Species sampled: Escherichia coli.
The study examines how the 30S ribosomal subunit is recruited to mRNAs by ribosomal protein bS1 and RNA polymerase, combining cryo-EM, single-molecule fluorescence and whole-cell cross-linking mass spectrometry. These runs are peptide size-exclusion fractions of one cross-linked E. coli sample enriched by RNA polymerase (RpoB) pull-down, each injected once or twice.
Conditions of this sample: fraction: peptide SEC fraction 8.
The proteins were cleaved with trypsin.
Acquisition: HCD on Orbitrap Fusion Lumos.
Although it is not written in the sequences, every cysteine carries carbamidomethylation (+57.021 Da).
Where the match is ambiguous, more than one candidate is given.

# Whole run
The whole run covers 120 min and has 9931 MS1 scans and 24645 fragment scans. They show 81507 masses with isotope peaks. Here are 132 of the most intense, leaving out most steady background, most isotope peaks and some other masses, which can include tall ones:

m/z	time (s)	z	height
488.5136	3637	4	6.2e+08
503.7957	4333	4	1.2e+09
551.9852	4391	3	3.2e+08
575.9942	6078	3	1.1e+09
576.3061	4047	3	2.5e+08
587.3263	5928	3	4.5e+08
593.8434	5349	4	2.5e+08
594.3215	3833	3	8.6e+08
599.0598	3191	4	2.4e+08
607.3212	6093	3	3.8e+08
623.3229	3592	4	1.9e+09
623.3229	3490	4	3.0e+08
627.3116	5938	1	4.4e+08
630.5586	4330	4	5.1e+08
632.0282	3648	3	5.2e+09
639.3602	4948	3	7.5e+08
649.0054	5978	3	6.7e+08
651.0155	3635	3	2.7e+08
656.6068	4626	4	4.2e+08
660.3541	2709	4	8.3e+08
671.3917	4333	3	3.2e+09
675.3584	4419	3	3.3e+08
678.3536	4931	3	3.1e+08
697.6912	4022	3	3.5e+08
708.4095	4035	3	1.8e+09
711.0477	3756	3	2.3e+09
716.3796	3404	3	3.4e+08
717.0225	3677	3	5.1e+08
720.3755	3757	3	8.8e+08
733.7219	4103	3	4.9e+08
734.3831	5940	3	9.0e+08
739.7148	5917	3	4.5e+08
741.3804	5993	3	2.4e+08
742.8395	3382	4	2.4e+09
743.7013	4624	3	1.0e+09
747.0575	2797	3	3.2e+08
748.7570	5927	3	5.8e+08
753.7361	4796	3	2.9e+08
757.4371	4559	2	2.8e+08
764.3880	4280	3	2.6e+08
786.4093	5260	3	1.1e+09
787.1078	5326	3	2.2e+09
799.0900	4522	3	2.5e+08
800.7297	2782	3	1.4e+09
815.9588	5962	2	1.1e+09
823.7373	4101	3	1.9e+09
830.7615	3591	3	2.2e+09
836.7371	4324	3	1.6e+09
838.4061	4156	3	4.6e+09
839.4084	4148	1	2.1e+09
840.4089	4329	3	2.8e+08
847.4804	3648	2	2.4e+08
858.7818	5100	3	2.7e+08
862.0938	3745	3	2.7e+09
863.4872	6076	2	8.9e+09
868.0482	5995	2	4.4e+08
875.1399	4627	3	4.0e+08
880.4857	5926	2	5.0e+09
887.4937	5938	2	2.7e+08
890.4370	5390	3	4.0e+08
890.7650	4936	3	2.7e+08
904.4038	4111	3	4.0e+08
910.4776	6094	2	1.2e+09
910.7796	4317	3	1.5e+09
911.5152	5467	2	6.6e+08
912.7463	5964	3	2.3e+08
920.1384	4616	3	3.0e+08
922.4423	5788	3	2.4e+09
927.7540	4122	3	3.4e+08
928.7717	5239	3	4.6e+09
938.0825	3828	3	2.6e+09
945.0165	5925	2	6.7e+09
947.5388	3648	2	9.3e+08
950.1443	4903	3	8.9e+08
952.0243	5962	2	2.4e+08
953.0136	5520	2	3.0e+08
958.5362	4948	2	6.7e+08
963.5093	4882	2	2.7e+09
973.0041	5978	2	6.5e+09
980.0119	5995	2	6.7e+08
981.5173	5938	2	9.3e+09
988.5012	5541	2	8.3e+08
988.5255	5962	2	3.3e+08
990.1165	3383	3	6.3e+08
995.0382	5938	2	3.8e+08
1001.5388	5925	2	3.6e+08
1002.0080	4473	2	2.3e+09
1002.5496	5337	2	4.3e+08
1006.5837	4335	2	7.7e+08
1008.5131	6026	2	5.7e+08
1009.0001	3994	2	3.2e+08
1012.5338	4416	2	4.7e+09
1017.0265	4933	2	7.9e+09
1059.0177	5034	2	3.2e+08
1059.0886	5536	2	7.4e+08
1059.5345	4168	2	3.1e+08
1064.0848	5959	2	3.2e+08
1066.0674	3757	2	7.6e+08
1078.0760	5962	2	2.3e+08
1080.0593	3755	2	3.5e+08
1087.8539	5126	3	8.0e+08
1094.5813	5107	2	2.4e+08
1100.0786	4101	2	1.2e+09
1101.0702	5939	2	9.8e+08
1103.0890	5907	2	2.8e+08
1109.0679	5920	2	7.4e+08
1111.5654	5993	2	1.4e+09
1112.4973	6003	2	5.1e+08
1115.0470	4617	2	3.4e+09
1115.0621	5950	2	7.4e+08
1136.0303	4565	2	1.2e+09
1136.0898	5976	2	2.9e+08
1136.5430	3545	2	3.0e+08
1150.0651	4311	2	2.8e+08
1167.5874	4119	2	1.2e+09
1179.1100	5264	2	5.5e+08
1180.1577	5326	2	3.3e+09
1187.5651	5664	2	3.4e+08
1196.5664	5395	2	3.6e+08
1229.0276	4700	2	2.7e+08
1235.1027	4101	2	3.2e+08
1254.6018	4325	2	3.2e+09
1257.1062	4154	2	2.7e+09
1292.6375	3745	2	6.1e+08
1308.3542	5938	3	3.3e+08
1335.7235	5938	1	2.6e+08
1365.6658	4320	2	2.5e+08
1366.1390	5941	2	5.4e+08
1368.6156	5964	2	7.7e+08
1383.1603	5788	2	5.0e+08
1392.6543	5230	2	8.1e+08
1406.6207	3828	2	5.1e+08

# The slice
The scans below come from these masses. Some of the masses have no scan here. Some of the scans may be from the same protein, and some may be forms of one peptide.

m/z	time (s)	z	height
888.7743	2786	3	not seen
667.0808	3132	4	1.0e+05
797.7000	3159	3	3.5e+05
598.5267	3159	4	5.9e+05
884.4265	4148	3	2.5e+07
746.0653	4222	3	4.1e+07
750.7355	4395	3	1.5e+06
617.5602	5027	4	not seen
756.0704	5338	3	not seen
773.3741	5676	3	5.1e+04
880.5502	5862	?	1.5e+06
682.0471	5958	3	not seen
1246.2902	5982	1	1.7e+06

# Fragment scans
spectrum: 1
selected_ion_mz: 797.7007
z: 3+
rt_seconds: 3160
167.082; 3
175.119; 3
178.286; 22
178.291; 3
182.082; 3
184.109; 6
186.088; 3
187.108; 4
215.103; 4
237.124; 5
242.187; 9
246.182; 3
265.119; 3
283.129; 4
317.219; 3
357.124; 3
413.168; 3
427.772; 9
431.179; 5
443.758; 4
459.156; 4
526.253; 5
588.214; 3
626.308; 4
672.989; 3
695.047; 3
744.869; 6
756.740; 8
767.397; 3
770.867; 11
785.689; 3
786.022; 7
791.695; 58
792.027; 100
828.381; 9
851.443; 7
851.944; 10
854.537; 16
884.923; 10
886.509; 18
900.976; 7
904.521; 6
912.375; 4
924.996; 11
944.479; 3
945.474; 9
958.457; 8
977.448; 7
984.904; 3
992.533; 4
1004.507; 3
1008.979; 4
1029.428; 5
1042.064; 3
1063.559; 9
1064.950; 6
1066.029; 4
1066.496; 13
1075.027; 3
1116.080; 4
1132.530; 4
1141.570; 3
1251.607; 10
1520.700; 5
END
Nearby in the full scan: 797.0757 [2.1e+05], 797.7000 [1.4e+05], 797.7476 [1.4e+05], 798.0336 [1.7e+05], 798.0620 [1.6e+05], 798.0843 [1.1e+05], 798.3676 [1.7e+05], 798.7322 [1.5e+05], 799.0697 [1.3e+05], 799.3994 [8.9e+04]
Peptide matches: {"QMDTFIDHDRDMTFSYAAVK": "90%"}
Peak identities: 246.182 = y(2) | 317.219 = y(3) | 357.124 = b(3)-H2O | 459.156 = b(4)-NH3 | 672.989 = y(17)+++ | 770.867 = y(13)++ | 791.695 = precursor-H2O+++ | 792.027 = precursor-NH3+++ | 828.381 = y(14)++ | 884.923 = y(15)++ | 912.375 = b(15)-NH3++ | 958.457 = y(16)++ | 1008.979 = y(17)++ | 1029.428 = b(17)-NH3++ | 1064.950 = b(18)-NH3++ | 1066.496 = y(18)++ | 1132.530 = y(10)

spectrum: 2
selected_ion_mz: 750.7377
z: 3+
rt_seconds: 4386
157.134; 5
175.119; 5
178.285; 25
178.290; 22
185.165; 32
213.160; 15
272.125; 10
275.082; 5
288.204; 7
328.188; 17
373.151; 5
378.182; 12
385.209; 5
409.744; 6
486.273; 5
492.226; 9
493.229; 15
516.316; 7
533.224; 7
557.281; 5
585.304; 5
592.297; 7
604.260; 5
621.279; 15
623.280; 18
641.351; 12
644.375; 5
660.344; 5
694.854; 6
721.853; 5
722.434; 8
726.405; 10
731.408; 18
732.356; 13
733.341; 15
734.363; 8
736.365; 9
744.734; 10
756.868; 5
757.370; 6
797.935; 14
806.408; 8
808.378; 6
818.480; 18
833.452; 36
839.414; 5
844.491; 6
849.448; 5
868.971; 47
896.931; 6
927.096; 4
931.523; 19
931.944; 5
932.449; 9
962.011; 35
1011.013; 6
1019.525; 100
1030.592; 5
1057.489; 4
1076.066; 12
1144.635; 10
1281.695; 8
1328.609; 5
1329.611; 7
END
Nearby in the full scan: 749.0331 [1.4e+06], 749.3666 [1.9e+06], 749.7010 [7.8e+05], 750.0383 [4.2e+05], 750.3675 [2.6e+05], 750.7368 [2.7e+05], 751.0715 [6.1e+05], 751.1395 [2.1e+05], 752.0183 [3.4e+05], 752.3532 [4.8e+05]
Peptide matches: {"VLDWAAE(+14.02)GLHNVSISQVELR": "90%"}
Peak identities: 175.119 = y(1) | 185.165 = a(2) | 213.160 = b(2) | 272.125 = internal-AE(+14.02)G | 288.204 = y(2) | 328.188 = b(3) | 373.151 = internal-DWA | 385.209 = internal-AE(+14.02)GL | 516.316 = y(4) | 585.304 = b(5) | 641.351 = y(11)++ | 644.375 = y(5) | 660.344 = b(12)++ | 694.854 = b(13)-H2O++ | 726.405 = y(13)++ | 731.408 = y(6) | 744.734 = precursor-H2O+++ | 797.935 = y(14)++ | 833.452 = y(15)++ | 844.491 = y(7) | 868.971 = y(16)++ | 931.523 = y(8) | 962.011 = y(17)++ | 1011.013 = y(18)-NH3++ | 1019.525 = y(18)++ | 1030.592 = y(9) | 1076.066 = y(19)++ | 1144.635 = y(10) | 1281.695 = y(11)

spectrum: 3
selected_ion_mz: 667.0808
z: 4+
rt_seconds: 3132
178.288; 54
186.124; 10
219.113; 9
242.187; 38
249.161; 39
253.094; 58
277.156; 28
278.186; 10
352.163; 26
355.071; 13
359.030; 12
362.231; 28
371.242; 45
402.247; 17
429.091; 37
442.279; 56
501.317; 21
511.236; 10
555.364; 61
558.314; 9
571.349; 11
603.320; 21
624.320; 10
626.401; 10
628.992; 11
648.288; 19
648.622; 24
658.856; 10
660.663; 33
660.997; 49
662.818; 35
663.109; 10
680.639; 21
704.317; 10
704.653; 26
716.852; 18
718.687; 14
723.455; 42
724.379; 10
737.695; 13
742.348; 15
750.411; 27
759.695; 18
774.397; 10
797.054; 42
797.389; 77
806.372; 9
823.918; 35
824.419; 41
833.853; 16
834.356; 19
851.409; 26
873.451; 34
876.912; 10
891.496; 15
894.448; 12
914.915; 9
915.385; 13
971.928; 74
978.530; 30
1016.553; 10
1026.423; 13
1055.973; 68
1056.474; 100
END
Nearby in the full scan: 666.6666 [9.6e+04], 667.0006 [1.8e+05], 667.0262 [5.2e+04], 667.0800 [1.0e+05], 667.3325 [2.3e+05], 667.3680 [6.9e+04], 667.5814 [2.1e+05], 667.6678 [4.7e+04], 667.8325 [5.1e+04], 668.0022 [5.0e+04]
Peptide matches: {"IYIQNVDHCN(+0.98)THSPFDPAIAPVR": "35%", "IYIQN(+0.98)VDHCNTHSPFDPAIAPVR": "35%", "IYIQ(+0.98)NVDHCNTHSPFDPAIAPVR": "10%", "other": "20%"}
Same sequence; the site is what is uncertain.
Peak identities for the first candidate: 186.124 = y(3)++ | 249.161 = a(2) | 277.156 = b(2) | 278.186 = y(5)++ | 352.163 = internal-VDH | 362.231 = y(7)++ | 371.242 = y(3) | 442.279 = y(4) | 555.364 = y(5) | 626.401 = y(6) | 648.288 = b(16)+++ | 648.622 = b(16)+++ isotope | 662.818 = precursor-NH3++++ | 680.639 = b(17)+++ | 704.317 = b(18)+++ | 723.455 = y(7) | 797.054 = y(21)+++ | 797.389 = y(21)+++ isotope | 851.409 = y(22)+++ | 971.928 = b(16)++ | 1055.973 = b(18)++ | 1056.474 = b(18)++ isotope

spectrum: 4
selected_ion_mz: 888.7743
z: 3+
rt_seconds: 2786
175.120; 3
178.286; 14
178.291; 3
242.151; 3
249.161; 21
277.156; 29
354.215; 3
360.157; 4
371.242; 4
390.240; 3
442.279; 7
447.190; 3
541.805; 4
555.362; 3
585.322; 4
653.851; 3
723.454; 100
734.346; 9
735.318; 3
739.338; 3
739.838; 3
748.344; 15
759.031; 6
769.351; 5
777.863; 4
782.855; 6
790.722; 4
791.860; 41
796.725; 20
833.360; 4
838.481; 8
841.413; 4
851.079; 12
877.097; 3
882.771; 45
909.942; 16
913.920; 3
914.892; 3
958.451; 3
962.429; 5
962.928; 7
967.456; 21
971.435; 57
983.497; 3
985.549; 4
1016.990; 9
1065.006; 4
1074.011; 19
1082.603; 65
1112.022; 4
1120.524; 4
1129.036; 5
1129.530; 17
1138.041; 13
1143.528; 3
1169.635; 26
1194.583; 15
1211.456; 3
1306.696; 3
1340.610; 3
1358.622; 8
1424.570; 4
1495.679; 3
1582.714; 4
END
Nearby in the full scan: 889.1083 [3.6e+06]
Peptide matches: {"IYIQNVDHCNTHSPFDPAIAPVR": "99%"}
Peak identities: 175.120 = y(1) | 242.151 = internal-IQ | 249.161 = a(2) | 277.156 = b(2) | 354.215 = y(3)-NH3 | 360.157 = internal-PFD | 371.242 = y(3) | 390.240 = b(3) | 442.279 = y(4) | 447.190 = internal-SPFD | 541.805 = y(10)++ | 555.362 = y(5) | 585.322 = y(11)++ | 653.851 = y(12)++ | 723.454 = y(7) | 739.338 = b(12)-H2O++ | 739.838 = b(12)-H2O++ isotope | 748.344 = b(12)++ | 759.031 = y(20)+++ | 782.855 = b(13)-H2O++ | 791.860 = b(13)++ | 796.725 = y(21)+++ | 838.481 = y(8) | 841.413 = y(15)++ | 851.079 = y(22)+++ | 882.771 = precursor-H2O+++ | 909.942 = y(16)++ | 913.920 = b(15)++ | 958.451 = y(17)-H2O++ | 962.429 = b(16)-H2O++ | 962.928 = b(16)-NH3++ | 967.456 = y(17)++ | 971.435 = b(16)++ | 983.497 = b(8) | 985.549 = y(9) | 1016.990 = y(18)++ | 1065.006 = y(19)-H2O++ | 1074.011 = y(19)++ | 1082.603 = y(10) | 1112.022 = b(19)++ | 1129.036 = y(20)-H2O++ | 1129.530 = y(20)-NH3++ | 1138.041 = y(20)++ | 1143.528 = b(9) | 1169.635 = y(11) | 1194.583 = y(21)++ | 1306.696 = y(12) | 1340.610 = b(11)-H2O | 1358.622 = b(11) | 1495.679 = b(12) | 1582.714 = b(13)

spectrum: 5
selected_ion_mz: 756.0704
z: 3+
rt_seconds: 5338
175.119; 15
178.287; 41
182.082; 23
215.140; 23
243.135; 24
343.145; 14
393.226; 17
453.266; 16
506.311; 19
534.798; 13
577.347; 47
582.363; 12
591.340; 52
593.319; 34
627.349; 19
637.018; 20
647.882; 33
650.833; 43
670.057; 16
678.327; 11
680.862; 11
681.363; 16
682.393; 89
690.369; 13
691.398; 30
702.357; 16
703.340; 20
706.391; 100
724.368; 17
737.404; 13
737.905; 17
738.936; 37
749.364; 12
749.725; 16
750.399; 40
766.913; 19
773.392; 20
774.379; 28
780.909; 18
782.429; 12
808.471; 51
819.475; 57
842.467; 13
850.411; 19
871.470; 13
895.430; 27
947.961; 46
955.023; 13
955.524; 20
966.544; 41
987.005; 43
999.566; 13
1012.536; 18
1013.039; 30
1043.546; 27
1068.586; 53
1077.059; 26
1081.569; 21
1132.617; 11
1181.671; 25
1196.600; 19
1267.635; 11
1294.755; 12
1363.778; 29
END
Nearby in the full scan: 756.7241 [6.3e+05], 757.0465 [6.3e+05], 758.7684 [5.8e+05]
Peptide matches: {"IEDLRPFKADDFIEALFAR": "99%"}
Peak identities: 175.119 = y(1) | 215.140 = a(2) | 243.135 = b(2) | 393.226 = y(3) | 506.311 = y(4) | 577.347 = y(5) | 593.319 = b(10)++ | 627.349 = b(5) | 637.018 = y(16)+++ | 650.833 = b(11)++ | 706.391 = y(6) | 724.368 = b(12)++ | 750.399 = precursor-NH3+++ | 780.909 = b(13)++ | 819.475 = y(7) | 871.470 = b(7) | 955.023 = y(16)++ | 955.524 = y(16)++ isotope | 966.544 = y(8) | 999.566 = b(8) | 1012.536 = y(17)++ | 1013.039 = y(17)++ isotope | 1077.059 = y(18)++ | 1081.569 = y(9) | 1196.600 = y(10) | 1267.635 = y(11)

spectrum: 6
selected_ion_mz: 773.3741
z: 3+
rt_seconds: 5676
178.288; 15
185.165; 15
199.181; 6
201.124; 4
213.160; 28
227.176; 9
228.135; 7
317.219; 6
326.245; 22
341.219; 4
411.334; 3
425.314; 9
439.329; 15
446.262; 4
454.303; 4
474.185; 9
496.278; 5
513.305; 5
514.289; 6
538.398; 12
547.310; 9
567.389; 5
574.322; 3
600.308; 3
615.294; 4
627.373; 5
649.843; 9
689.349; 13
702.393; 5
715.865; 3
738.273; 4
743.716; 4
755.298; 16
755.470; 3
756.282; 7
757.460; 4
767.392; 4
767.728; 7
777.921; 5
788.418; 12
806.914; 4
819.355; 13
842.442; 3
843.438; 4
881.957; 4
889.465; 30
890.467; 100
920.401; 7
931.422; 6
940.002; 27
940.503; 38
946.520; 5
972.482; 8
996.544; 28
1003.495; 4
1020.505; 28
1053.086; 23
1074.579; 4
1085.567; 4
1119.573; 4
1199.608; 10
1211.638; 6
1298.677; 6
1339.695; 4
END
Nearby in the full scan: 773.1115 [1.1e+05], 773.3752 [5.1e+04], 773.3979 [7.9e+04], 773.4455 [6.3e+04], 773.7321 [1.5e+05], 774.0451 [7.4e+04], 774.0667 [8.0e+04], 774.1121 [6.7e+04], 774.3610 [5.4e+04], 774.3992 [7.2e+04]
Peptide matches: {"VQILLSDNEDASLTPFTPDNE": "90%"}
Peak identities: 228.135 = b(2) | 341.219 = b(3) | 454.303 = b(4) | 474.185 = y(4) | 567.389 = b(5) | 819.355 = y(7) | 920.401 = y(8)
Likely co-fragmented peptide: LASQLSGWELNVMTVDDLQAK (3+), giving 513.305 = b(5) | 574.322 = y(5) | 689.349 = y(6) | 788.418 = y(7) | 843.438 = b(8) | 889.465 = y(8) | 972.482 = b(9) | 1020.505 = y(9) | 1085.567 = b(10) | 1119.573 = y(10) | 1199.608 = b(11) | 1298.677 = b(12)

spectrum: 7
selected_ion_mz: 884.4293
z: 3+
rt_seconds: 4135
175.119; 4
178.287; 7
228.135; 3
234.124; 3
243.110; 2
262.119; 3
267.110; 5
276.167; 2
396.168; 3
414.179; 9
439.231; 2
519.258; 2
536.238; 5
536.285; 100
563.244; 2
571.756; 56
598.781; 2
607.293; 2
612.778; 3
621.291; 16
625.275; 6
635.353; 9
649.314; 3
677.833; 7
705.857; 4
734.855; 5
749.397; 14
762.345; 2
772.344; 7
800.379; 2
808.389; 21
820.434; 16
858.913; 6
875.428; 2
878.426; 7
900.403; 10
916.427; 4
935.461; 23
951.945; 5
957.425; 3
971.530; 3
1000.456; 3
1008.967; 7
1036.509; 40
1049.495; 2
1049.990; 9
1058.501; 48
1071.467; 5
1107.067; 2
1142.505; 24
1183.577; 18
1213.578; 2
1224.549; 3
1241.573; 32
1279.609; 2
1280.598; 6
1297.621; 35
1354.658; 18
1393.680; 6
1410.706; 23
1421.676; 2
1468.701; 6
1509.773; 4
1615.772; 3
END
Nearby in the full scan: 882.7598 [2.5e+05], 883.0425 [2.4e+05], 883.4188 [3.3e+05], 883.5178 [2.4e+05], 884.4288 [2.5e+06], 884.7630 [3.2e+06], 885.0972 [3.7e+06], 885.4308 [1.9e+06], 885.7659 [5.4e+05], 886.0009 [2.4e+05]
Peptide matches: {"HEFPNFQGNAVINFTDANVPYTR": "99%"}
Peak identities: 175.119 = y(1) | 228.135 = internal-IN | 234.124 = internal-NF-CO | 243.110 = internal-GNA | 262.119 = internal-NF | 267.110 = b(2) | 276.167 = y(2) | 396.168 = b(3)-H2O | 414.179 = b(3) | 439.231 = y(3) | 519.258 = y(4)-NH3 | 536.238 = b(9)++ | 536.285 = y(4) | 563.244 = b(10)-NH3++ | 571.756 = b(10)++ | 612.778 = b(11)-NH3++ | 621.291 = b(11)++ | 625.275 = b(5) | 635.353 = y(5) | 649.314 = y(11)++ | 677.833 = b(12)++ | 705.857 = y(12)++ | 734.855 = b(13)++ | 749.397 = y(6) | 772.344 = b(6) | 808.389 = b(14)++ | 820.434 = y(7) | 858.913 = b(15)++ | 878.426 = precursor-H2O+++ | 900.403 = b(7) | 916.427 = b(16)++ | 935.461 = y(8) | 951.945 = b(17)++ | 957.425 = b(8) | 1000.456 = b(18)-NH3++ | 1008.967 = b(18)++ | 1036.509 = y(9) | 1049.495 = b(19)-H2O++ | 1049.990 = b(19)-NH3++ | 1058.501 = b(19)++ | 1071.467 = b(9) | 1142.505 = b(10) | 1183.577 = y(10) | 1213.578 = a(11) | 1224.549 = b(11)-NH3 | 1241.573 = b(11) | 1279.609 = y(11)-H2O | 1280.598 = y(11)-NH3 | 1297.621 = y(11) | 1354.658 = b(12) | 1393.680 = y(12)-NH3 | 1410.706 = y(12) | 1468.701 = b(13) | 1509.773 = y(13) | 1615.772 = b(14)

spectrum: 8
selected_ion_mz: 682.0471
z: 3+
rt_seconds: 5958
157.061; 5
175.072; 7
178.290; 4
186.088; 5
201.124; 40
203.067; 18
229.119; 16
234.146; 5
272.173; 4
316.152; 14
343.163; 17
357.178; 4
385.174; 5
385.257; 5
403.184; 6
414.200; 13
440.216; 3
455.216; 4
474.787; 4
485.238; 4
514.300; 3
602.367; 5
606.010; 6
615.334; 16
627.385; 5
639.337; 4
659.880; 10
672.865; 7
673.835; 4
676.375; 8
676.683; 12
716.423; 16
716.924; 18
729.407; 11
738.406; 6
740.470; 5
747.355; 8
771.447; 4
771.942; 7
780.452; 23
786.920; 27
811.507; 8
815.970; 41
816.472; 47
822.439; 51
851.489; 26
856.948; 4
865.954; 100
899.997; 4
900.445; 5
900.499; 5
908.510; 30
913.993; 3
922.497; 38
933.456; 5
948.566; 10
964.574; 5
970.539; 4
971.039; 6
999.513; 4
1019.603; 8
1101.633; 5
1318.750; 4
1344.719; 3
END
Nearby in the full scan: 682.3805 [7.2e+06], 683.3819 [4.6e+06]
Peptide matches: {"DLNAAQLDALAHALLEIPR": "99%"}
Peak identities: 201.124 = a(2) | 229.119 = b(2) | 272.173 = y(2) | 343.163 = b(3) | 357.178 = internal-QLD | 385.257 = y(3) | 414.200 = b(4) | 474.787 = y(8)++ | 485.238 = b(5) | 514.300 = y(4) | 602.367 = y(11)++ | 606.010 = y(17)+++ | 627.385 = y(5) | 659.880 = y(12)++ | 676.375 = precursor-NH3+++ | 716.423 = y(13)++ | 716.924 = y(13)++ isotope | 740.470 = y(6) | 771.447 = y(14)-H2O++ | 771.942 = y(14)-NH3++ | 780.452 = y(14)++ | 811.507 = y(7) | 815.970 = y(15)++ | 816.472 = y(15)++ isotope | 851.489 = y(16)++ | 899.997 = y(17)-NH3++ | 900.499 = y(17)-NH3++ isotope | 908.510 = y(17)++ | 948.566 = y(8) | 1019.603 = y(9) | 1318.750 = y(12)
Likely co-fragmented peptide: SDLSADINEHLIVELYSK (3+), giving 203.067 = b(2) | 234.146 = y(2) | 316.152 = b(3) | 403.184 = b(4) | 639.337 = y(5) | 738.406 = y(6) | 964.574 = y(8) | 1101.633 = y(9) | 1344.719 = y(11)

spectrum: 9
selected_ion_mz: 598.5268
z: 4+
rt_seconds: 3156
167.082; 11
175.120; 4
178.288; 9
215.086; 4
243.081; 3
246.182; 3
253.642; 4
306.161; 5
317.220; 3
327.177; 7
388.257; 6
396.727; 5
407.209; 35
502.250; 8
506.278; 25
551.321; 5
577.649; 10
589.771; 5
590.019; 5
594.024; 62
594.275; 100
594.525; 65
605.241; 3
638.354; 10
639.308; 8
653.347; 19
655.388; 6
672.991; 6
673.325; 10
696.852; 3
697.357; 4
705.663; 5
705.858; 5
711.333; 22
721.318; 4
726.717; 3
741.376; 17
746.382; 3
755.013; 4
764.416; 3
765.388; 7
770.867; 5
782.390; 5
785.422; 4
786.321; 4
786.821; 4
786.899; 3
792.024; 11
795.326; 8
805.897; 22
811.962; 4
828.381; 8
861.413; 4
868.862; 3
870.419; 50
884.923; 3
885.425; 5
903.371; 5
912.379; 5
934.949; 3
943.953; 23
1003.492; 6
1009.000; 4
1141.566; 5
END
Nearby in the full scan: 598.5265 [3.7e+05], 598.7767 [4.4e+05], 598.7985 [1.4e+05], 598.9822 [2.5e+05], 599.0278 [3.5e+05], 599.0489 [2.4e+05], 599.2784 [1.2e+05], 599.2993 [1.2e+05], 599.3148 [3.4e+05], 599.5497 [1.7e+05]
The same neutral mass as scan 1, in a different charge state and at about the same time. Shared peaks include that scan's y(2), y(3), y(13)++, y(14)++, y(15)++ and y(17)+++.
Peptide matches: {"QMDTFIDHDRDMTFSYAAVK": "99%"}
Peak identities: 243.081 = b(2)-NH3 | 246.182 = y(2) | 317.220 = y(3) | 388.257 = y(4) | 551.321 = y(5) | 594.024 = precursor-H2O++++ | 594.275 = precursor-NH3++++ | 594.525 = precursor-NH3++++ isotope | 605.241 = b(5)-H2O | 638.354 = y(6) | 639.308 = y(16)+++ | 672.991 = y(17)+++ | 673.325 = y(17)+++ isotope | 711.333 = y(18)+++ | 755.013 = y(19)+++ | 770.867 = y(13)++ | 785.422 = y(7) | 795.326 = b(13)-NH3++ | 828.381 = y(14)++ | 868.862 = b(14)-NH3++ | 884.923 = y(15)++ | 885.425 = y(15)++ isotope | 912.379 = b(15)-NH3++

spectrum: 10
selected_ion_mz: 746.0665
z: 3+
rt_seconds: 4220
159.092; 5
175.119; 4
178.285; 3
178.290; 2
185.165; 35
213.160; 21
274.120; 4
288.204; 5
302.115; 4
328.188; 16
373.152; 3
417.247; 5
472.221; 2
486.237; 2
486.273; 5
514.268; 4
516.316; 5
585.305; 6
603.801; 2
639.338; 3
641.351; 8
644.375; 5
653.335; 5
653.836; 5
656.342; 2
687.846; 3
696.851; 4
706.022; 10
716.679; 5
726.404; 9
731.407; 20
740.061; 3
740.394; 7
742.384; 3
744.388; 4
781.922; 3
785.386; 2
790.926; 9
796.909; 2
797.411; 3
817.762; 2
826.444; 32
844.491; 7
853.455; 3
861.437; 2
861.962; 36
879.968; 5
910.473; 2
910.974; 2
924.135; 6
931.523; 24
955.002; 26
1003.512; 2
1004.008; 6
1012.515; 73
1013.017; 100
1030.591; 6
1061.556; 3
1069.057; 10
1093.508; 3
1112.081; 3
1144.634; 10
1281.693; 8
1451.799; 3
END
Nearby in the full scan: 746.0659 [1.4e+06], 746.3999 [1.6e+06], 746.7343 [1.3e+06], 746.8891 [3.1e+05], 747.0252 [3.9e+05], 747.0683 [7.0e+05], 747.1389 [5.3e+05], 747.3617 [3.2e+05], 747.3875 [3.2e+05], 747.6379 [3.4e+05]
Relative to scan 2, this peptide measures about 14.01 Da lighter. The peaks in common include that scan's y(6), y(7), y(8), y(9), y(10), y(11), y(11)++ and y(13)++. Shifted by that mass, divided by the ion's charge: scan 2's b(12)++ to 653.335, y(14)++ to 790.926, y(15)++ to 826.444, y(16)++ to 861.962, y(17)++ to 955.002.
Peptide matches: {"VLDWAAEGLHNVSISQVELR": "99%"}
Peak identities: 159.092 = imm. W | 175.119 = y(1) | 185.165 = a(2) | 213.160 = b(2) | 274.120 = internal-DW-CO | 288.204 = y(2) | 302.115 = internal-DW | 328.188 = b(3) | 373.152 = internal-DWA | 417.247 = y(3) | 486.237 = internal-LDWA | 486.273 = a(4) | 514.268 = b(4) | 516.316 = y(4) | 585.305 = b(5) | 603.801 = b(11)++ | 641.351 = y(11)++ | 644.375 = y(5) | 653.335 = b(12)++ | 653.836 = b(12)++ isotope | 656.342 = b(6) | 687.846 = b(13)-H2O++ | 696.851 = b(13)++ | 726.404 = y(13)++ | 731.407 = y(6) | 740.061 = precursor-H2O+++ | 740.394 = precursor-NH3+++ | 744.388 = b(14)-H2O++ | 781.922 = y(14)-H2O++ | 785.386 = b(7) | 790.926 = y(14)++ | 796.909 = b(15)++ | 797.411 = b(15)++ isotope | 826.444 = y(15)++ | 844.491 = y(7) | 853.455 = y(16)-NH3++ | 861.962 = y(16)++ | 910.473 = b(17)++ | 910.974 = b(17)++ isotope | 931.523 = y(8) | 955.002 = y(17)++ | 1003.512 = y(18)-H2O++ | 1004.008 = y(18)-NH3++ | 1012.515 = y(18)++ | 1013.017 = y(18)++ isotope | 1030.591 = y(9) | 1069.057 = y(19)++ | 1144.634 = y(10) | 1281.693 = y(11) | 1451.799 = y(13)

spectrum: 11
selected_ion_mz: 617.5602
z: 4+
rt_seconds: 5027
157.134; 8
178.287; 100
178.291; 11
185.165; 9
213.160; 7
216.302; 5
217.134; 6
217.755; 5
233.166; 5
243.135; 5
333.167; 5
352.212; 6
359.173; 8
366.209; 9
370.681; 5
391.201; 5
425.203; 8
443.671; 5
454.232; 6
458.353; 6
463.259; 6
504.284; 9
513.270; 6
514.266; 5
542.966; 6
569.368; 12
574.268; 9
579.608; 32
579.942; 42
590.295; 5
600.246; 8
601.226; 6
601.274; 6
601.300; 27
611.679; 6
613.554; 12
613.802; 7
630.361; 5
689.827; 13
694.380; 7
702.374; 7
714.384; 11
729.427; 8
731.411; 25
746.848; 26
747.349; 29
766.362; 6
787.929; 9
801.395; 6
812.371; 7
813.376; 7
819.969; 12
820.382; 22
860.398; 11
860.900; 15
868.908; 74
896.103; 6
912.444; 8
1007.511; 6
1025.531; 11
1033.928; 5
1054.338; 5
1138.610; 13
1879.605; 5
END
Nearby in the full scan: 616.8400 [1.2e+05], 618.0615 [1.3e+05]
Peptide matches: {"DKLFNLPFNMNTFHQMWGVK": "90%"}
Peak identities: 359.173 = internal-PFN | 366.209 = b(6)++ | 504.284 = b(4) | 579.608 = y(14)+++ | 579.942 = y(14)+++ isotope | 601.300 = b(5)-NH3 | 689.827 = y(11)++ | 714.384 = b(6)-NH3 | 731.411 = b(6) | 746.848 = y(12)++ | 747.349 = y(12)++ isotope | 820.382 = y(13)++ | 860.398 = y(14)-NH3++ | 860.900 = y(14)-NH3++ isotope | 868.908 = y(14)++

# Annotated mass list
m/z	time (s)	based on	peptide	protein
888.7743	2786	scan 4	IYIQNVDHCNTHSPFDPAIAPVR	nrdA
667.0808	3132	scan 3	IYIQNVDHCN(+0.98)THSPFDPAIAPVR (only a guess)	nrdA, if the peptide is right
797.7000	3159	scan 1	QMDTFIDHDRDMTFSYAAVK	nrdA
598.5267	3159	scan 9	QMDTFIDHDRDMTFSYAAVK	nrdA
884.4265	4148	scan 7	HEFPNFQGNAVINFTDANVPYTR	glf
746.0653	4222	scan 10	VLDWAAEGLHNVSISQVELR	nrdA
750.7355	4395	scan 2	VLDWAAE(+14.02)GLHNVSISQVELR	nrdA
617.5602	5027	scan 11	DKLFNLPFNMNTFHQMWGVK	glf
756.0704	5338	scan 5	IEDLRPFKADDFIEALFAR	ftsY
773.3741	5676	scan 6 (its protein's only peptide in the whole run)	VQILLSDNEDASLTPFTPDNE	xseB (rests on one peptide)
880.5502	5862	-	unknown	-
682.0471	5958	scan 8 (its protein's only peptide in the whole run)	DLNAAQLDALAHALLEIPR	nei (rests on one peptide)
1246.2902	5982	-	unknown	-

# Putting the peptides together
- Scans 1, 2, 4, 9 and 10: 3 peptides of Ribonucleoside-diphosphate reductase 1 subunit alpha (nrdA, P00452). These scans cover residues 25-44, 130-149 and 412-434 of its 761 residues. Scan 3 may belong here too.
- Scans 7 and 11: 2 peptides of UDP-galactopyranose mutase (glf, P37747). These scans cover residues 88-107 and 256-278 of its 367 residues.